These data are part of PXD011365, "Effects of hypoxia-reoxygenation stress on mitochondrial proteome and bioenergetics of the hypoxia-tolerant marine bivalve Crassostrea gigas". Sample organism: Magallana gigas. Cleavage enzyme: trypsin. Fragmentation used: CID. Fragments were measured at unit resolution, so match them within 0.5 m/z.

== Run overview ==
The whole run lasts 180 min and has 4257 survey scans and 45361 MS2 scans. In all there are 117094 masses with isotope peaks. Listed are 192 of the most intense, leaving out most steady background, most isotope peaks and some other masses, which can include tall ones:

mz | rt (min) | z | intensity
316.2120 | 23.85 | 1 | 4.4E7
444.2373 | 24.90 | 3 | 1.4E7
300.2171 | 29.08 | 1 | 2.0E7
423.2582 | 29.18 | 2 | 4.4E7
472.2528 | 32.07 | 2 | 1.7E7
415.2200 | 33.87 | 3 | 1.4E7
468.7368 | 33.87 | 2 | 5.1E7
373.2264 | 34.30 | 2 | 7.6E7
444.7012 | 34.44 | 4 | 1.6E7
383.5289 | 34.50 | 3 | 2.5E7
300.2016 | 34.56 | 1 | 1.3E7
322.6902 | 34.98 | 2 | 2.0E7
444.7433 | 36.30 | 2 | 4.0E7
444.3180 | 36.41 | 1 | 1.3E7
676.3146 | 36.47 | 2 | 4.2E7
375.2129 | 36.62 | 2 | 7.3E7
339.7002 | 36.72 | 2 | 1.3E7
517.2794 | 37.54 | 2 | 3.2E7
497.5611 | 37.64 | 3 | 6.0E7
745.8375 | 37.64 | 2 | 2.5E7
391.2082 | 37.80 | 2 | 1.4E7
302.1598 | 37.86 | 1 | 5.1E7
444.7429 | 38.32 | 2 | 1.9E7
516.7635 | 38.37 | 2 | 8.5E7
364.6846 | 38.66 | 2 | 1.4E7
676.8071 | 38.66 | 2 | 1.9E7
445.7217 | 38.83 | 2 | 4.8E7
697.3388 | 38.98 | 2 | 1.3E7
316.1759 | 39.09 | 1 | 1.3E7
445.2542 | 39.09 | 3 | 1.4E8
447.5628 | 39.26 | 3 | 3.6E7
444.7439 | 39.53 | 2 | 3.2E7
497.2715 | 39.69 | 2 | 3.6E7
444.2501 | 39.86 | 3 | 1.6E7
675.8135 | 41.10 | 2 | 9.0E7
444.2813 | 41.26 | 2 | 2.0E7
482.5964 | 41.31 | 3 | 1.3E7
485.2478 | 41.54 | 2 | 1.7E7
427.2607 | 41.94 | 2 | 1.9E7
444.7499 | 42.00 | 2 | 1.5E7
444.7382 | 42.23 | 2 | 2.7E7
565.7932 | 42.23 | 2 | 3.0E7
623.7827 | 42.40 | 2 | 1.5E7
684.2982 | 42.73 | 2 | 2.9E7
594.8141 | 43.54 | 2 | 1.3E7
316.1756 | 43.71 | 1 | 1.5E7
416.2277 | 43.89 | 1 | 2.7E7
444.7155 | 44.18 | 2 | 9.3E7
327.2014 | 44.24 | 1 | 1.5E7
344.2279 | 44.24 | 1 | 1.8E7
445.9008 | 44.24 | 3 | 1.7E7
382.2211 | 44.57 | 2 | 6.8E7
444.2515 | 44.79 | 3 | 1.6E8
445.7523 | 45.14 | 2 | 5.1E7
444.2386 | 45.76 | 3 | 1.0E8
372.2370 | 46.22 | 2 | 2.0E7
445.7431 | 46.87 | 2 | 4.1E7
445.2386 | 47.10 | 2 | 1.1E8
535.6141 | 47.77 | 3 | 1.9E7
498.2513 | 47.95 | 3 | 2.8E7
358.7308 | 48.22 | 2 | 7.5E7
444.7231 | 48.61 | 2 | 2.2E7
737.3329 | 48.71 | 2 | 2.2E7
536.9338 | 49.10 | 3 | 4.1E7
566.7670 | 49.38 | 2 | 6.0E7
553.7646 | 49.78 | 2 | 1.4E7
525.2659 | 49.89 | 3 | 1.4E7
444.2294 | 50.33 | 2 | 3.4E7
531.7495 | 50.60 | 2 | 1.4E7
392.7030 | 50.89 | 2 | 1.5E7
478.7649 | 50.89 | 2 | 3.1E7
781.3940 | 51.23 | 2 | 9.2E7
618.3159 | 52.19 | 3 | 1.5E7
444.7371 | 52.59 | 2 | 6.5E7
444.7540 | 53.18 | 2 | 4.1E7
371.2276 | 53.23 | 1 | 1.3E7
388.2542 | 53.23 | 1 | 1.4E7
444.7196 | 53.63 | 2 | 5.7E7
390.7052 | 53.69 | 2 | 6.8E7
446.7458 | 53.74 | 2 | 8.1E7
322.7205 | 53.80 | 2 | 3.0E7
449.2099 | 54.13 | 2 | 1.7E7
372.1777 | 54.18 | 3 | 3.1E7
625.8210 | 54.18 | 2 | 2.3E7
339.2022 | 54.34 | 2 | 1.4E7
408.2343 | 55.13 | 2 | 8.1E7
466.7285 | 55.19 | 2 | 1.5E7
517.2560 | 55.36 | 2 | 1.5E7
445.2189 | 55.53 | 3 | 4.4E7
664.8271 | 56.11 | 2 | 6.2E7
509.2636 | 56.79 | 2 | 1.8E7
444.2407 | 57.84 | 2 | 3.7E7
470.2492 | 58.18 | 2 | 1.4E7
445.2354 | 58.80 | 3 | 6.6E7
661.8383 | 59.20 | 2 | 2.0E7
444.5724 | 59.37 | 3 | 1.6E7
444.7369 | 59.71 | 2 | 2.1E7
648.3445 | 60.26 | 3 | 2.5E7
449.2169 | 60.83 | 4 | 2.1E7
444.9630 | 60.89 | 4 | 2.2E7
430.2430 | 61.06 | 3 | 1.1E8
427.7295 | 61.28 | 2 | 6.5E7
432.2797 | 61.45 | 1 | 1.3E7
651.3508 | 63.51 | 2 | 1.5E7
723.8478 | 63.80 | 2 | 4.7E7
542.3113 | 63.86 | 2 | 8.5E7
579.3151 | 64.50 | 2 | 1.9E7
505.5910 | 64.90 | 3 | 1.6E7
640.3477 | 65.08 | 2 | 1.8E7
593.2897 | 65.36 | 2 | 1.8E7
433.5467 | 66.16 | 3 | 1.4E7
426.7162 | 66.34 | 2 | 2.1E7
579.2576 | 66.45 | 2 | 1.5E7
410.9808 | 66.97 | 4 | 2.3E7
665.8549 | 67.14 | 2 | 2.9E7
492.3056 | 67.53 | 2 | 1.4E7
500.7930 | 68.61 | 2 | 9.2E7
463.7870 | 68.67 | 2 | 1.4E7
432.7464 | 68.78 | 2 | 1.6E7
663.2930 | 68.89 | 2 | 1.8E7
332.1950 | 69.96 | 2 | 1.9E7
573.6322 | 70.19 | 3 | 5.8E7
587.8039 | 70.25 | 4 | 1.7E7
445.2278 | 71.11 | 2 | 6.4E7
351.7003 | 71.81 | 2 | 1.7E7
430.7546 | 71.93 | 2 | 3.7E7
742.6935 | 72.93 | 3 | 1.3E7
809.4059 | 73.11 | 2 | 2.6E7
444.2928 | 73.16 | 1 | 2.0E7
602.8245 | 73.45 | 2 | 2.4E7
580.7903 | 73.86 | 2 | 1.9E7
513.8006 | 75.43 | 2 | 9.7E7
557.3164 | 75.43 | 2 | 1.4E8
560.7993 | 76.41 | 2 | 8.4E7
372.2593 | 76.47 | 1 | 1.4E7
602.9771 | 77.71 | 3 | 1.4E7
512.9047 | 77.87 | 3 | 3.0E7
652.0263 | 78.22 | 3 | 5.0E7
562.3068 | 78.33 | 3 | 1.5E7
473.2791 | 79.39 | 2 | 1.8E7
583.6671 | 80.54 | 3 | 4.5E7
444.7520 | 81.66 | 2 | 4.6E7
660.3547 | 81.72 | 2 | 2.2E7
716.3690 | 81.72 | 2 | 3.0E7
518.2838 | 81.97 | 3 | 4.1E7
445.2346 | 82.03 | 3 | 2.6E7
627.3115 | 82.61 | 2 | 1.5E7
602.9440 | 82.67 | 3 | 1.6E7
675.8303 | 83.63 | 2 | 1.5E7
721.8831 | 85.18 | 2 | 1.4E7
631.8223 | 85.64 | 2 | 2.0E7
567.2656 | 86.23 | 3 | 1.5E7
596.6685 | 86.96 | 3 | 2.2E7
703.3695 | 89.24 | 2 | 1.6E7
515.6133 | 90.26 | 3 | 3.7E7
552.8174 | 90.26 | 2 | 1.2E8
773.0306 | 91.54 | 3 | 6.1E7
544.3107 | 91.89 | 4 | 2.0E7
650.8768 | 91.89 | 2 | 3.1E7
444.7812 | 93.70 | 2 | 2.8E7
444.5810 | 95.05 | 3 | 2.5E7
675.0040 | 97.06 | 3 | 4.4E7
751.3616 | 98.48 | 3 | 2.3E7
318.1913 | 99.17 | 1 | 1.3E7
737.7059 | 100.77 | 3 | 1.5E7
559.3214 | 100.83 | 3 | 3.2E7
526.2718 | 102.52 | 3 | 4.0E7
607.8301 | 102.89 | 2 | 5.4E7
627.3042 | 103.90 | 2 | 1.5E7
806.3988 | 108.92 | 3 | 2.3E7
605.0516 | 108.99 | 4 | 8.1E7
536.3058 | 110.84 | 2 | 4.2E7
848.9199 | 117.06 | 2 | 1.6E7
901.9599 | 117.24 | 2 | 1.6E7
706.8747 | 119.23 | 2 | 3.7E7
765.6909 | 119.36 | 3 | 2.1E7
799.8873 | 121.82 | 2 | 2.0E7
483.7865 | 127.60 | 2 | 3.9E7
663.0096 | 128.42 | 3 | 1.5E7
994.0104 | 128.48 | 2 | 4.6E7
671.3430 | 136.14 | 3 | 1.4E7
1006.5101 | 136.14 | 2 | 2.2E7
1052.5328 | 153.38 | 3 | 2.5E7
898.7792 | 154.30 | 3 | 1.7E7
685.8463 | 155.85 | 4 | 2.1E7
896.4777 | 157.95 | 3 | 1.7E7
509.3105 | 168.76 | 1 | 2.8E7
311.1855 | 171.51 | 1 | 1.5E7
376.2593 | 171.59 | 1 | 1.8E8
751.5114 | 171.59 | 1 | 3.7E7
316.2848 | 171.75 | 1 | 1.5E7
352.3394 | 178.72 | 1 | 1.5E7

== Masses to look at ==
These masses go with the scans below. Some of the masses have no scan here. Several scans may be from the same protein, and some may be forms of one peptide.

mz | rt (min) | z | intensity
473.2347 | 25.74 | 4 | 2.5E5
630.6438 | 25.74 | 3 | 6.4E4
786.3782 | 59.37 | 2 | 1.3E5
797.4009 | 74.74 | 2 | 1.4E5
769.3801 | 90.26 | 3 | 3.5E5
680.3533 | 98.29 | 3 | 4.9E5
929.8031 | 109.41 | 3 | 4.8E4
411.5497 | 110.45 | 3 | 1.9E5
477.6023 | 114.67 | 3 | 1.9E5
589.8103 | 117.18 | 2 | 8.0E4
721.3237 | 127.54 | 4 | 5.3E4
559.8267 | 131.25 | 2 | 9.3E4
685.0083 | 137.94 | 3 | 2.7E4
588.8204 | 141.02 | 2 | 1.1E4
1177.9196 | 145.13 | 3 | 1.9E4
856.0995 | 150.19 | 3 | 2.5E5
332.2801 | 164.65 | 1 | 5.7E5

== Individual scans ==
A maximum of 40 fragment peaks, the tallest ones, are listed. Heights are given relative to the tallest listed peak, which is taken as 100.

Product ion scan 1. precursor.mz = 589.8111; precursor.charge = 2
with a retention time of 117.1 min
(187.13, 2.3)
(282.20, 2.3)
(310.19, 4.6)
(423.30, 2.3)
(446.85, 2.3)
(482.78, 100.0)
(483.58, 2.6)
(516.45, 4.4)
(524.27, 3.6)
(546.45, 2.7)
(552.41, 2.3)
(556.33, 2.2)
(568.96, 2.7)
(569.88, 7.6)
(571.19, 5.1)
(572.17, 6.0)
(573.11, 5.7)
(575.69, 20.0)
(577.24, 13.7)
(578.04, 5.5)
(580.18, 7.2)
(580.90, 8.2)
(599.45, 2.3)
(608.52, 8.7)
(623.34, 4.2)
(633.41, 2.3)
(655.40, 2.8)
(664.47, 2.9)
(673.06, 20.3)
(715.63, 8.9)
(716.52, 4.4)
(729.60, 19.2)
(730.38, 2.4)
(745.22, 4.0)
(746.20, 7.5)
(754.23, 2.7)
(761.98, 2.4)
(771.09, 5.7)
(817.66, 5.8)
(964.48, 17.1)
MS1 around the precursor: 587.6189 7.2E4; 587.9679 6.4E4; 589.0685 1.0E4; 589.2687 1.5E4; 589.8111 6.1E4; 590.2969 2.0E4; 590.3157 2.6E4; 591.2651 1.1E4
ID: DVPLMVFETK
Confidence in the match: highly likely
Alternative assignments: none found
Peak labels: 187.13 a2; 482.78 y8^2; 524.27 y4; 556.33 b5; 580.90 precursor-18^2; 623.34 y5; 655.40 b6; 754.23 y6; 964.48 y8

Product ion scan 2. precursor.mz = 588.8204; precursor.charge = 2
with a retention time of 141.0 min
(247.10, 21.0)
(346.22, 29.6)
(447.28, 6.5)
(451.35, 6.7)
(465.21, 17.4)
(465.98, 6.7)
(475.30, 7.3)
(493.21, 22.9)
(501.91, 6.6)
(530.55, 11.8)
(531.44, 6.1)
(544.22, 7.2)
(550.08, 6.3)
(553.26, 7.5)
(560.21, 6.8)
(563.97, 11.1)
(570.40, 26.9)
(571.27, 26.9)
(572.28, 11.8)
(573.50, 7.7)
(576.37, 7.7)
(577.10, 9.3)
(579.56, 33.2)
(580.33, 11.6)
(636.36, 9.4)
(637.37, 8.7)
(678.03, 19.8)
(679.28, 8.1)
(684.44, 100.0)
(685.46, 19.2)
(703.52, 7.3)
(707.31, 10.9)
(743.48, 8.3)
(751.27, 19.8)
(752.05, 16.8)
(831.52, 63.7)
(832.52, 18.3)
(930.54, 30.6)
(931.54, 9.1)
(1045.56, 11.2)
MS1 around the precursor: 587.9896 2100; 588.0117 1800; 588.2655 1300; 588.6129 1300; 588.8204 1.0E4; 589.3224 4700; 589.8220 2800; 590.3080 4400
ID: MDVFPVDLLK
Confidence in the match: highly likely
Alternative assignments: none found
Peak labels: 247.10 b2; 346.22 b3; 465.21 a4; 475.30 b4-18; 493.21 b4; 570.40 y5-17; 579.56 precursor-18^2; 684.44 y6; 685.46 y6 13C; 831.52 y7; 832.52 y7 13C; 930.54 y8; 931.54 y8 13C; 1045.56 y9

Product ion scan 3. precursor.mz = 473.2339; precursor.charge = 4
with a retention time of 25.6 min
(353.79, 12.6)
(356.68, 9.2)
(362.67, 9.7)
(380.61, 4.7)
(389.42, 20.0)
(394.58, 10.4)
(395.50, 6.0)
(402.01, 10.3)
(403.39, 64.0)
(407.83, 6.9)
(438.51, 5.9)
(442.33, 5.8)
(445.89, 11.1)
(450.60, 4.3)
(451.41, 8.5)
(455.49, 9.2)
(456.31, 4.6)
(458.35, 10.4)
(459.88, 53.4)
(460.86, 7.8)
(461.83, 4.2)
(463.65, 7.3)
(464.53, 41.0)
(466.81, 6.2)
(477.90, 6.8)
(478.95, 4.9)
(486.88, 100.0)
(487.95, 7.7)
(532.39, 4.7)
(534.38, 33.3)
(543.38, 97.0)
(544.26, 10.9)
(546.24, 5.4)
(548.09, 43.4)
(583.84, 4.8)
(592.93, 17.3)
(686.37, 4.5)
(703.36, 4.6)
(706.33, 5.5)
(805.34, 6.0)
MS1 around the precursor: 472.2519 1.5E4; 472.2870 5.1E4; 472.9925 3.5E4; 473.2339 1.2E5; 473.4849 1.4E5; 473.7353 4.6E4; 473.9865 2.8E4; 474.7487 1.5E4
ID: ASHPGQQVLGTASADHSAR
Confidence in the match: highly likely
Alternative assignments: none found
Peak labels: 353.79 b7^2; 362.67 y11^3; 403.39 b8^2; 458.35 y9^2; 459.88 b9^2; 486.88 y10^2; 543.38 y11^2; 592.93 y12^2; 706.33 b7; 805.34 b8

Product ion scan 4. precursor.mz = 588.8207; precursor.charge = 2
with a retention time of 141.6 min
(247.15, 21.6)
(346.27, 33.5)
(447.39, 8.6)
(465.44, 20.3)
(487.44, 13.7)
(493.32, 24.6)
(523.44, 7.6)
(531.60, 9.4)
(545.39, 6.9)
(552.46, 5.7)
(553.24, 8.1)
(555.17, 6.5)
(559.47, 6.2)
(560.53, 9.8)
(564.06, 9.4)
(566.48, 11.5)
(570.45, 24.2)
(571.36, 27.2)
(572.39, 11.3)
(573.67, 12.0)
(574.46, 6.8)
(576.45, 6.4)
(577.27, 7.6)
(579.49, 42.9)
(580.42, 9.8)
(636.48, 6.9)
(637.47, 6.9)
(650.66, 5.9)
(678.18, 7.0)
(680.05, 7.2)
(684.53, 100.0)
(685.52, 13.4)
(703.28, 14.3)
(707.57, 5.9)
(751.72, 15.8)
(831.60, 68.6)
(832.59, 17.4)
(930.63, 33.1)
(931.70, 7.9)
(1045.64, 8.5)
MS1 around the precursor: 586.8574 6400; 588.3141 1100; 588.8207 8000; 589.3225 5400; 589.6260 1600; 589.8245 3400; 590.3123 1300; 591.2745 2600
The same precursor as scan 2. Shared peaks include that scan's b2, b3, b4, y6, y7, y8 and y9.
ID: MDVFPVDLLK
Confidence in the match: highly likely
Alternative assignments: none found
Peak labels: 247.15 b2; 346.27 b3; 493.32 b4; 523.44 y9^2; 570.45 y5-17; 579.49 precursor-18^2; 684.53 y6; 685.52 y6 13C; 831.60 y7; 832.59 y7 13C; 930.63 y8; 931.70 y8 13C; 1045.64 y9

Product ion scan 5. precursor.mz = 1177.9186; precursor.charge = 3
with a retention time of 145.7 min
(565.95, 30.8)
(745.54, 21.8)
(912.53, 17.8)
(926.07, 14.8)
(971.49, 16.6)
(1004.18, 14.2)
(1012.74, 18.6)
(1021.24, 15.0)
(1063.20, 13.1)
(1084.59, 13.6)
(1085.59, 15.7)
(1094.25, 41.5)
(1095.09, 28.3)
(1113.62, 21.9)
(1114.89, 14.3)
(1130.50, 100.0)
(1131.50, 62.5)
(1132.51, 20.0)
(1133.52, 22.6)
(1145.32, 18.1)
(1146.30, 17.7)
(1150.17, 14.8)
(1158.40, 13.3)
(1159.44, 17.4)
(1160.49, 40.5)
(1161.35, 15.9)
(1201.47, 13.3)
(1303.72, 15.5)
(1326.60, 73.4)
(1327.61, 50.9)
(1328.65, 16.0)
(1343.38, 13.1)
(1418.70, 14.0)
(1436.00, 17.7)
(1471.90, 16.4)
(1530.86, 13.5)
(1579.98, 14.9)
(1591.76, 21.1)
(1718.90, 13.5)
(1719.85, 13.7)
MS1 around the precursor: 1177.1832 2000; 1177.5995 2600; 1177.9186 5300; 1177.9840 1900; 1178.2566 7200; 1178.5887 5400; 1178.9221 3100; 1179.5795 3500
ID: M(ox)LIPTVGIVDSNC(cam)NPTLVTYPVPGNDDSLDAVK with an M+1 precursor
Confidence in the match: about even
Alternative assignments: M(ox)LIPTVGIVDSNC(cam)NPTLVTYPVPGN(deam)DDSLDAVK (less likely)
Peak labels, taking the likeliest candidate: 565.95 y11^2; 745.54 y14^2; 912.53 b17-18^2 or a9; 971.49 b18^2; 1012.74 b19-18^2; 1094.25 b20-18^2; 1113.62 y11-17; 1130.50 y11; 1131.50 y11 13C; 1201.47 b22^2; 1326.60 y13; 1327.61 y13 13C; 1530.86 y29^2 or b14

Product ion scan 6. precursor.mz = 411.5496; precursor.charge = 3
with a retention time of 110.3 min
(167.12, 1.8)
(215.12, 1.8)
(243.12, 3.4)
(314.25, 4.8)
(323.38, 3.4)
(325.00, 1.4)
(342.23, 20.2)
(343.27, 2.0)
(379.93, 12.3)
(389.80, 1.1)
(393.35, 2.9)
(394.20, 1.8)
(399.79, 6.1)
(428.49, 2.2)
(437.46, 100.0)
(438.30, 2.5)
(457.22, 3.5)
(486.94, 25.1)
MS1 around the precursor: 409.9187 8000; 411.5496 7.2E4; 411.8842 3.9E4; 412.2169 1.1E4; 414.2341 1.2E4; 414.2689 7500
ID: EMVDLHTLFK
Confidence in the match: highly likely
Alternative assignments: none found
Peak labels: 243.12 b2-18; 314.25 y5-18^2; 323.38 y5^2; 342.23 b3-18; 379.93 y6^2; 437.46 y7^2; 457.22 b4-18; 486.94 y8^2

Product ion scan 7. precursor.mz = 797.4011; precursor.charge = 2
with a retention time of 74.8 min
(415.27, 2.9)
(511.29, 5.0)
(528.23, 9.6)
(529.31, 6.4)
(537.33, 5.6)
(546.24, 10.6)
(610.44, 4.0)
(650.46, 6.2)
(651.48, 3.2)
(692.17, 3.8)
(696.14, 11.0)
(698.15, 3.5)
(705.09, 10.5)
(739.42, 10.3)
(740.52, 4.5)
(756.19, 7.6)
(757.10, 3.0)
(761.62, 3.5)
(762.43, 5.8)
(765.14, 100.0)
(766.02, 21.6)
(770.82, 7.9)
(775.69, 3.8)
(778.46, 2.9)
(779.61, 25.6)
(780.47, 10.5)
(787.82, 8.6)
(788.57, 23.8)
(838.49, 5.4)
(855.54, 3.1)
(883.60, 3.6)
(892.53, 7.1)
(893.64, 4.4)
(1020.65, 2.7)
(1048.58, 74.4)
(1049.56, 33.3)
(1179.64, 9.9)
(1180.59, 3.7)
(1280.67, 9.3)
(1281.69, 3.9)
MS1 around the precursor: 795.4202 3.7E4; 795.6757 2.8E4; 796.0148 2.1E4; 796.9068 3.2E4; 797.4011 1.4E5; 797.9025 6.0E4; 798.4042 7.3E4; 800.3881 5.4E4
ID: NAQTMPLVEYTAQK
Confidence in the match: almost certain
Alternative assignments: none found
Peak labels: 415.27 b4; 528.23 b5-18; 546.24 b5; 610.44 y5; 696.14 y12-18^2; 705.09 y12^2; 739.42 y6; 788.57 precursor-18^2; 855.54 b8; 1048.58 y9; 1049.56 y9 13C; 1179.64 y10; 1180.59 y10 13C; 1280.67 y11; 1281.69 y11 13C

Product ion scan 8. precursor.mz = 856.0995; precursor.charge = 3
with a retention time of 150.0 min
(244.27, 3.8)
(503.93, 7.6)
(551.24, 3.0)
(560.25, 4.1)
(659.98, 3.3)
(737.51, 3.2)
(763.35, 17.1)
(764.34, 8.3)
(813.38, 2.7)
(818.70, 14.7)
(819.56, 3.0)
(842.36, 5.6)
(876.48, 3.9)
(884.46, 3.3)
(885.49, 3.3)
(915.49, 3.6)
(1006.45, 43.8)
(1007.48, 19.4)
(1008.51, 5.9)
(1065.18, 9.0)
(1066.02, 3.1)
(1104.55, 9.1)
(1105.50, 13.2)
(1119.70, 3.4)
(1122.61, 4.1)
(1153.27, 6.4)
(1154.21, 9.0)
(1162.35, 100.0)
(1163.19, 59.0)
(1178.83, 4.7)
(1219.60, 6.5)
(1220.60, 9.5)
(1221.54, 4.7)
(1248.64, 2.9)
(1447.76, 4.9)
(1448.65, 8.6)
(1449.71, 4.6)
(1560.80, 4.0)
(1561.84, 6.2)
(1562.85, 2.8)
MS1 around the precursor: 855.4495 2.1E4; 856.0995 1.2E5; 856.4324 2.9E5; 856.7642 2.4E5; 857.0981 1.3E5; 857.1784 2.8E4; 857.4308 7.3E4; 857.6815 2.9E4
ID: LPLNGELFGYDVEIPDGHQIDPK
Confidence in the match: almost certain
Alternative assignments: none found
Peak labels: 244.27 y2; 503.93 y9^2; 560.25 y10^2; 659.98 b12^2; 813.38 y14^2; 818.70 y22^3; 842.36 y15^2; 884.46 b8; 1006.45 y9; 1007.48 y9 13C; 1065.18 y19^2; 1104.55 b10 or b20^2; 1119.70 y10; 1153.27 b21-18^2; 1162.35 b21^2; 1178.83 y21^2; 1219.60 b11; 1248.64 y11; 1447.76 b13; 1560.80 b14

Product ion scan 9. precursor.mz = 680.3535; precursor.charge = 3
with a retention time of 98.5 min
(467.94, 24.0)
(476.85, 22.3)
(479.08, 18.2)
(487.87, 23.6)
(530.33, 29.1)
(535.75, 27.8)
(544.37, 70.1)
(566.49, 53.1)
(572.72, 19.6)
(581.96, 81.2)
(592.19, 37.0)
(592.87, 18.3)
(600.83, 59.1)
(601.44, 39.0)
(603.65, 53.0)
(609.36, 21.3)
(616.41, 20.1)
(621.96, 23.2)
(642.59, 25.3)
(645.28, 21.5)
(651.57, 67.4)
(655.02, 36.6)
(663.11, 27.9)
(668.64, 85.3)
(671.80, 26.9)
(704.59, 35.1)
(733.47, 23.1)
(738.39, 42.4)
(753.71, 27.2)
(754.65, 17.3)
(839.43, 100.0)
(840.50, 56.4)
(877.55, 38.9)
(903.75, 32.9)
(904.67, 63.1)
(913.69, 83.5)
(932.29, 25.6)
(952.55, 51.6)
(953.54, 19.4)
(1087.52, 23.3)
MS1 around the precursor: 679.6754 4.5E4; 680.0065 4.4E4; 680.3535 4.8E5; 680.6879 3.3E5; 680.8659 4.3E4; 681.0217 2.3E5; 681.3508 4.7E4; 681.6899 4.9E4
ID: NVPHEVNSPILTEDFLSK
Confidence in the match: highly likely
Alternative assignments: none found
Peak labels: 476.85 y8^2; 487.87 b9^2; 544.37 b10^2; 581.96 y10^2; 600.83 b11^2; 609.36 y5; 616.41 y11-18^2; 642.59 b12-18^2 or y17^3; 651.57 b12^2; 738.39 y6; 839.43 y7; 840.50 y7 13C; 877.55 b8; 903.75 b16^2; 913.69 y16^2; 952.55 y8; 953.54 y8 13C; 1087.52 b10

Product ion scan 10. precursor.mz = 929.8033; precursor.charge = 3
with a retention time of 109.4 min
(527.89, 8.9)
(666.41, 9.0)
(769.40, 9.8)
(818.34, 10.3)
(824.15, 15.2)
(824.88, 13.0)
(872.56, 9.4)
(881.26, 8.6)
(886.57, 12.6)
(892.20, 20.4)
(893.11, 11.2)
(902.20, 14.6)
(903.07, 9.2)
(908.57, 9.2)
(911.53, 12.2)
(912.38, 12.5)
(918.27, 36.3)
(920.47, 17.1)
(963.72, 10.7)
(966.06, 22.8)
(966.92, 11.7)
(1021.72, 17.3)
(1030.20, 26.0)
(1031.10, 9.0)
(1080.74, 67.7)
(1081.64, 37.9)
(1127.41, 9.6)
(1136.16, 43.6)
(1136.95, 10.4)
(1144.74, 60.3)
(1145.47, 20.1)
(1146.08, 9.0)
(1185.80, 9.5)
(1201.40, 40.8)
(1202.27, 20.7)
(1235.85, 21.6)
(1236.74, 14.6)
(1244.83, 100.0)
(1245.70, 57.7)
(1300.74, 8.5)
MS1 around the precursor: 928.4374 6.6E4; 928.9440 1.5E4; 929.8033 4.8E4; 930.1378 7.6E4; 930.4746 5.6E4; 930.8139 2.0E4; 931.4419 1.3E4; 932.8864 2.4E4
ID: IWSIQTQQC(cam)ALQYLGHQGSVNSIR
Confidence in the match: highly likely
Alternative assignments: none found
Peak labels: 527.89 y10^2; 902.20 y16^2; 966.06 y17^2; 1030.20 y18^2; 1080.74 y19^2; 1144.74 y20^2; 1145.47 b9; 1201.40 y21^2; 1244.83 y22^2

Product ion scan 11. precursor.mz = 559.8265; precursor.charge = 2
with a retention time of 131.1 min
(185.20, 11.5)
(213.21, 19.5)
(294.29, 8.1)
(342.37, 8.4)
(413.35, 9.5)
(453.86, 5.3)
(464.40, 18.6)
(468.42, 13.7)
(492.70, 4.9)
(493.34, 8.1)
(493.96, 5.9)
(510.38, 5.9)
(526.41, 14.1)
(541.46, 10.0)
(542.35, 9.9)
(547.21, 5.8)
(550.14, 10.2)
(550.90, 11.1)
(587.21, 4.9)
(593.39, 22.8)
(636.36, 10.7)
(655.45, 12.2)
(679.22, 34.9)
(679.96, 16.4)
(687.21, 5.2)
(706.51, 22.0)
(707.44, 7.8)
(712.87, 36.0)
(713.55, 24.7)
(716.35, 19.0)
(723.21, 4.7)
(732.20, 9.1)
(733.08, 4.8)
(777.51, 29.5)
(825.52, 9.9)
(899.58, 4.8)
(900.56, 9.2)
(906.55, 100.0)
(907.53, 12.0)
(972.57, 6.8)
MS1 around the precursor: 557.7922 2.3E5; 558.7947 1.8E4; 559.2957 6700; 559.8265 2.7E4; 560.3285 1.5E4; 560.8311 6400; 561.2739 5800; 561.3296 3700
ID: VLEALEGIFK
Confidence in the match: almost certain
Alternative assignments: none found
Peak labels: 185.20 a2; 213.21 b2; 294.29 y2; 342.37 b3; 413.35 b4; 453.86 y8^2; 464.40 y4; 510.38 y9^2; 526.41 b5; 550.90 precursor-18^2; 593.39 y5; 655.45 b6; 706.51 y6; 707.44 y6 13C; 777.51 y7; 825.52 b8; 906.55 y8; 907.53 y8 13C; 972.57 b9

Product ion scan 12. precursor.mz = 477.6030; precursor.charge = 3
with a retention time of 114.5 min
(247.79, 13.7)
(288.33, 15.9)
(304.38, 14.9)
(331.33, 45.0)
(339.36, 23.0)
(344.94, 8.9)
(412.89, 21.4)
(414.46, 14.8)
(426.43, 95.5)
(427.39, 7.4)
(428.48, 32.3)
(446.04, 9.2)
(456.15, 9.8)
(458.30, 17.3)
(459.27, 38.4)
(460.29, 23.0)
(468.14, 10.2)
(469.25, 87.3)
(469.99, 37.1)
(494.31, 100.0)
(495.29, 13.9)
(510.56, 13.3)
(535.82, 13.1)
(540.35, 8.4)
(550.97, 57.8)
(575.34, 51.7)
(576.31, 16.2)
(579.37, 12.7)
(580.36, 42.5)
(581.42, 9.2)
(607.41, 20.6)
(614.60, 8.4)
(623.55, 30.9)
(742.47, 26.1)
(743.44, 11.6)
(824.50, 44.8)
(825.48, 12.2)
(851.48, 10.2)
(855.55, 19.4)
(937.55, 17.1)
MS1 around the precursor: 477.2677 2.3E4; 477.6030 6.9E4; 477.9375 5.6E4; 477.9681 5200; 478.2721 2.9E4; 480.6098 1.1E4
ID: HPFVVPFLYGVR
Confidence in the match: almost certain
Alternative assignments: none found
Peak labels: 247.79 y4^2; 304.38 y5^2; 331.33 y3; 339.36 b6^2; 412.89 b7^2; 426.43 y7^2; 469.25 b8^2; 494.31 y4; 495.29 y4 13C; 550.97 b9^2; 579.37 b10^2; 580.36 b5; 581.42 b5 13C; 607.41 y5; 824.50 b7; 825.48 b7 13C; 851.48 y7; 937.55 b8

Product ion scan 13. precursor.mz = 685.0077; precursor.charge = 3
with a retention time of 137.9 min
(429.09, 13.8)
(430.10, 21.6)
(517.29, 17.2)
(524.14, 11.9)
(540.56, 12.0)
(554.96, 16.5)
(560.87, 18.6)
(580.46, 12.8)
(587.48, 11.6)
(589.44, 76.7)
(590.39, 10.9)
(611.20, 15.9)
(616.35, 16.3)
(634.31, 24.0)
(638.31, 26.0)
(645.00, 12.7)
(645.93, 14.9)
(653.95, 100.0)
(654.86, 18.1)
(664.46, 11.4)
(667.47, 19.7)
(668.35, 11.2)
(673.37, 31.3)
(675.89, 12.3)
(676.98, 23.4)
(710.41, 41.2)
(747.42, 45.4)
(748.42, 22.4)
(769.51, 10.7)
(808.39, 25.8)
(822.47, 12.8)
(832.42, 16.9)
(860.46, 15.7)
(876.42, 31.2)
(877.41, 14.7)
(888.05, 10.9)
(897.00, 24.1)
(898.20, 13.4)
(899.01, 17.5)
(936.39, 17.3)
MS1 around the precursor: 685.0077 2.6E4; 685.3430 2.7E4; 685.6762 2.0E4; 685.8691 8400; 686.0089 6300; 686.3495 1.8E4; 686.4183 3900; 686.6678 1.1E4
ID: none found

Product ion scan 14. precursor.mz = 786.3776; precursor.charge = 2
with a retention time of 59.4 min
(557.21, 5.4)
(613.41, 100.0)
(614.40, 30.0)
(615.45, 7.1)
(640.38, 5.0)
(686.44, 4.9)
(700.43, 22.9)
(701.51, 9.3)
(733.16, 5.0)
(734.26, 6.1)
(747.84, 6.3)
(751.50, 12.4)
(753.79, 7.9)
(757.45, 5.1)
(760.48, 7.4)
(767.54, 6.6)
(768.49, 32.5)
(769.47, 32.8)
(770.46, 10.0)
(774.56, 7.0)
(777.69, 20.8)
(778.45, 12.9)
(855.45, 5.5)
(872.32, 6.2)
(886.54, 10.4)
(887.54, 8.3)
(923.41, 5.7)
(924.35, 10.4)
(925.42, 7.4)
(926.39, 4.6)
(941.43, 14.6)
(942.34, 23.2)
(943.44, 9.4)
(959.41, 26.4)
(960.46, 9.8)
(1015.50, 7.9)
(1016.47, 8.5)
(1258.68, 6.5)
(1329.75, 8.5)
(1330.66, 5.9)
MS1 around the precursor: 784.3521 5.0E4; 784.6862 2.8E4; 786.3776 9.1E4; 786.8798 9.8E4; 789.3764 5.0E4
ID: NQANEEVSSPPMLR
Confidence in the match: highly likely
Alternative assignments: none found
Peak labels: 557.21 b5; 613.41 y5; 614.40 y5 13C; 686.44 b6; 700.43 y6; 701.51 y6 13C; 757.45 a7; 769.47 y7-18; 777.69 precursor-18^2; 855.45 b8-17; 872.32 b8; 886.54 y8; 941.43 b9-18; 942.34 b9-17; 943.44 b9-17 13C; 959.41 b9; 960.46 b9 13C; 1015.50 y9; 1258.68 y11; 1329.75 y12; 1330.66 y12 13C

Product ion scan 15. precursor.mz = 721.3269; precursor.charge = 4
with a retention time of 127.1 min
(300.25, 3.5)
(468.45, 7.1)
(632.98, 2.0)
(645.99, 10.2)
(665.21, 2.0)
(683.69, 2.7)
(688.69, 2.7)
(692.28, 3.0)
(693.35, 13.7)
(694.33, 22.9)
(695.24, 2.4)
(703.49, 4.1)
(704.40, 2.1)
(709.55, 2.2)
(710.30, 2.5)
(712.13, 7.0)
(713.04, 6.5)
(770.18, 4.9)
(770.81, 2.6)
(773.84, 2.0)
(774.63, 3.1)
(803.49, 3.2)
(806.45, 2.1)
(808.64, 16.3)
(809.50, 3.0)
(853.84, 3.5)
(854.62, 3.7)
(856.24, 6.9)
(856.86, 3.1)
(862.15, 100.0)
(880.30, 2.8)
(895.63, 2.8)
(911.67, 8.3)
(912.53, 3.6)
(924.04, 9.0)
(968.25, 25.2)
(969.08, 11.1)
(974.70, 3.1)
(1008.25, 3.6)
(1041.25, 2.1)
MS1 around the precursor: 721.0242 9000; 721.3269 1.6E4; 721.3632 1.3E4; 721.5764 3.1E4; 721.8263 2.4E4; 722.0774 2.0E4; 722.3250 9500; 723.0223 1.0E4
ID: IWC(cam)DLDPSHFWTC(cam)NDPQGHVEIR
Confidence in the match: almost certain
Alternative assignments: none found
Peak labels: 300.25 b2; 468.45 y8^2; 693.35 y6-17; 694.33 y17^3; 710.30 y6; 803.49 b6; 806.45 y13^2; 808.64 y20^3; 862.15 y21^3; 924.04 y22^3

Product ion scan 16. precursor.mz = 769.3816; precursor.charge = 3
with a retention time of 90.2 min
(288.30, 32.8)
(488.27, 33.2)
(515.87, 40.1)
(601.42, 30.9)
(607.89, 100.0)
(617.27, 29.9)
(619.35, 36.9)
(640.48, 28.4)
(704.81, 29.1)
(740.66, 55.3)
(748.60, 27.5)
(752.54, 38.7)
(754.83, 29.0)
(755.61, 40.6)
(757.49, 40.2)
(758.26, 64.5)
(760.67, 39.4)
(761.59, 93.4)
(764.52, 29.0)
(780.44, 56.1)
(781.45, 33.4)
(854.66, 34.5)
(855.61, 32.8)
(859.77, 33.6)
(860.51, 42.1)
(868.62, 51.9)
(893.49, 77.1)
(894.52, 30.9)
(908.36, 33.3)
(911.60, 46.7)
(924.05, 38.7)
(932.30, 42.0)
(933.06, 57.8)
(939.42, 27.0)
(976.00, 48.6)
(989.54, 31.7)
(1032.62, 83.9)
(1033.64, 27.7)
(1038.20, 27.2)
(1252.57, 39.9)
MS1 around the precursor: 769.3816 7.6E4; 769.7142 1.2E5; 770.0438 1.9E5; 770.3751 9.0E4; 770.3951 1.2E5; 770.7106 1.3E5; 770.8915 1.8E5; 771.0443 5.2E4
ID: ESLLQQQAEKDQQYDDLVR
Confidence in the match: highly likely
Alternative assignments: none found
Peak labels: 617.27 y5; 640.48 y10^2; 704.81 y11^2; 740.66 y12^2; 754.83 b13-18^2; 780.44 y6; 781.45 y6 13C; 868.62 y14^2; 908.36 y7; 932.30 y15^2

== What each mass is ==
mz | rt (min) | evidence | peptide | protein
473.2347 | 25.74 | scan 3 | ASHPGQQVLGTASADHSAR | WD repeat-containing protein 37 (A0A8W8NCQ2)
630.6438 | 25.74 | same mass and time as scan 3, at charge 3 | ASHPGQQVLGTASADHSAR | WD repeat-containing protein 37 (A0A8W8NCQ2)
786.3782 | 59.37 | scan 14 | NQANEEVSSPPMLR | WD repeat-containing protein 37 (A0A8W8NCQ2)
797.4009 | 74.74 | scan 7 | NAQTMPLVEYTAQK | Small ribosomal subunit protein uS2m (A0A8W8KRE3)
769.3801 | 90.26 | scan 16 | ESLLQQQAEKDQQYDDLVR | Neurabin-1 (A0A8W8KQD3)
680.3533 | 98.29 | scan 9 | NVPHEVNSPILTEDFLSK | Deoxynucleoside kinase domain-containing protein (A0A8W8MEW5)
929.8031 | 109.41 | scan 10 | IWSIQTQQC(cam)ALQYLGHQGSVNSIR | WD repeat-containing protein 37 (A0A8W8NCQ2)
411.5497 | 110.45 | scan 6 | EMVDLHTLFK | Small ribosomal subunit protein uS2m (A0A8W8KRE3)
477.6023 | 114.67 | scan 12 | HPFVVPFLYGVR | Small ribosomal subunit protein uS2m (A0A8W8KRE3)
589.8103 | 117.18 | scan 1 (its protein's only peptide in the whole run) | DVPLMVFETK | Interferon-induced protein 44 (K1QW14) (rests on one peptide)
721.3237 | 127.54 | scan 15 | IWC(cam)DLDPSHFWTC(cam)NDPQGHVEIR | Deoxynucleoside kinase domain-containing protein (A0A8W8MEW5)
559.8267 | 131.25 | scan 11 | VLEALEGIFK | Interferon-related developmental regulator 1 (A0A8W8LLT4)
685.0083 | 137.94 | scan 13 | unassigned | -
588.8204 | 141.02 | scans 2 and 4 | MDVFPVDLLK | Neurabin-1 (A0A8W8KQD3)
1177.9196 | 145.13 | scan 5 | M(ox)LIPTVGIVDSNC(cam)NPTLVTYPVPGNDDSLDAVK with an M+1 precursor (only a guess) | Small ribosomal subunit protein uS2m (A0A8W8KRE3), if the peptide is right
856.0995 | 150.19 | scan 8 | LPLNGELFGYDVEIPDGHQIDPK | Uncharacterized protein (A0A8W8M449)
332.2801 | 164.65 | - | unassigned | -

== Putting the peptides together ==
- Scans 2, 4 and 16: 2 peptides of Neurabin-1 (A0A8W8KQD3, Magallana gigas). These scans cover residues 861-870 and 1234-1252 of its 1718 residues.
- Scans 3, 10 and 14: 3 peptides of WD repeat-containing protein 37 (A0A8W8NCQ2, Magallana gigas). These scans cover residues 19-32 and 166-208 of its 494 residues.
- Scans 6, 7 and 12: 3 peptides of Small ribosomal subunit protein uS2m (A0A8W8KRE3, Magallana gigas). These scans cover residues 112-121, 134-145 and 183-196 of its 313 residues. Scan 5 may belong here too.
- Scans 9 and 15: 2 peptides of Deoxynucleoside kinase domain-containing protein (A0A8W8MEW5, Magallana gigas). These scans cover residues 246-263 and 334-356 of its 401 residues.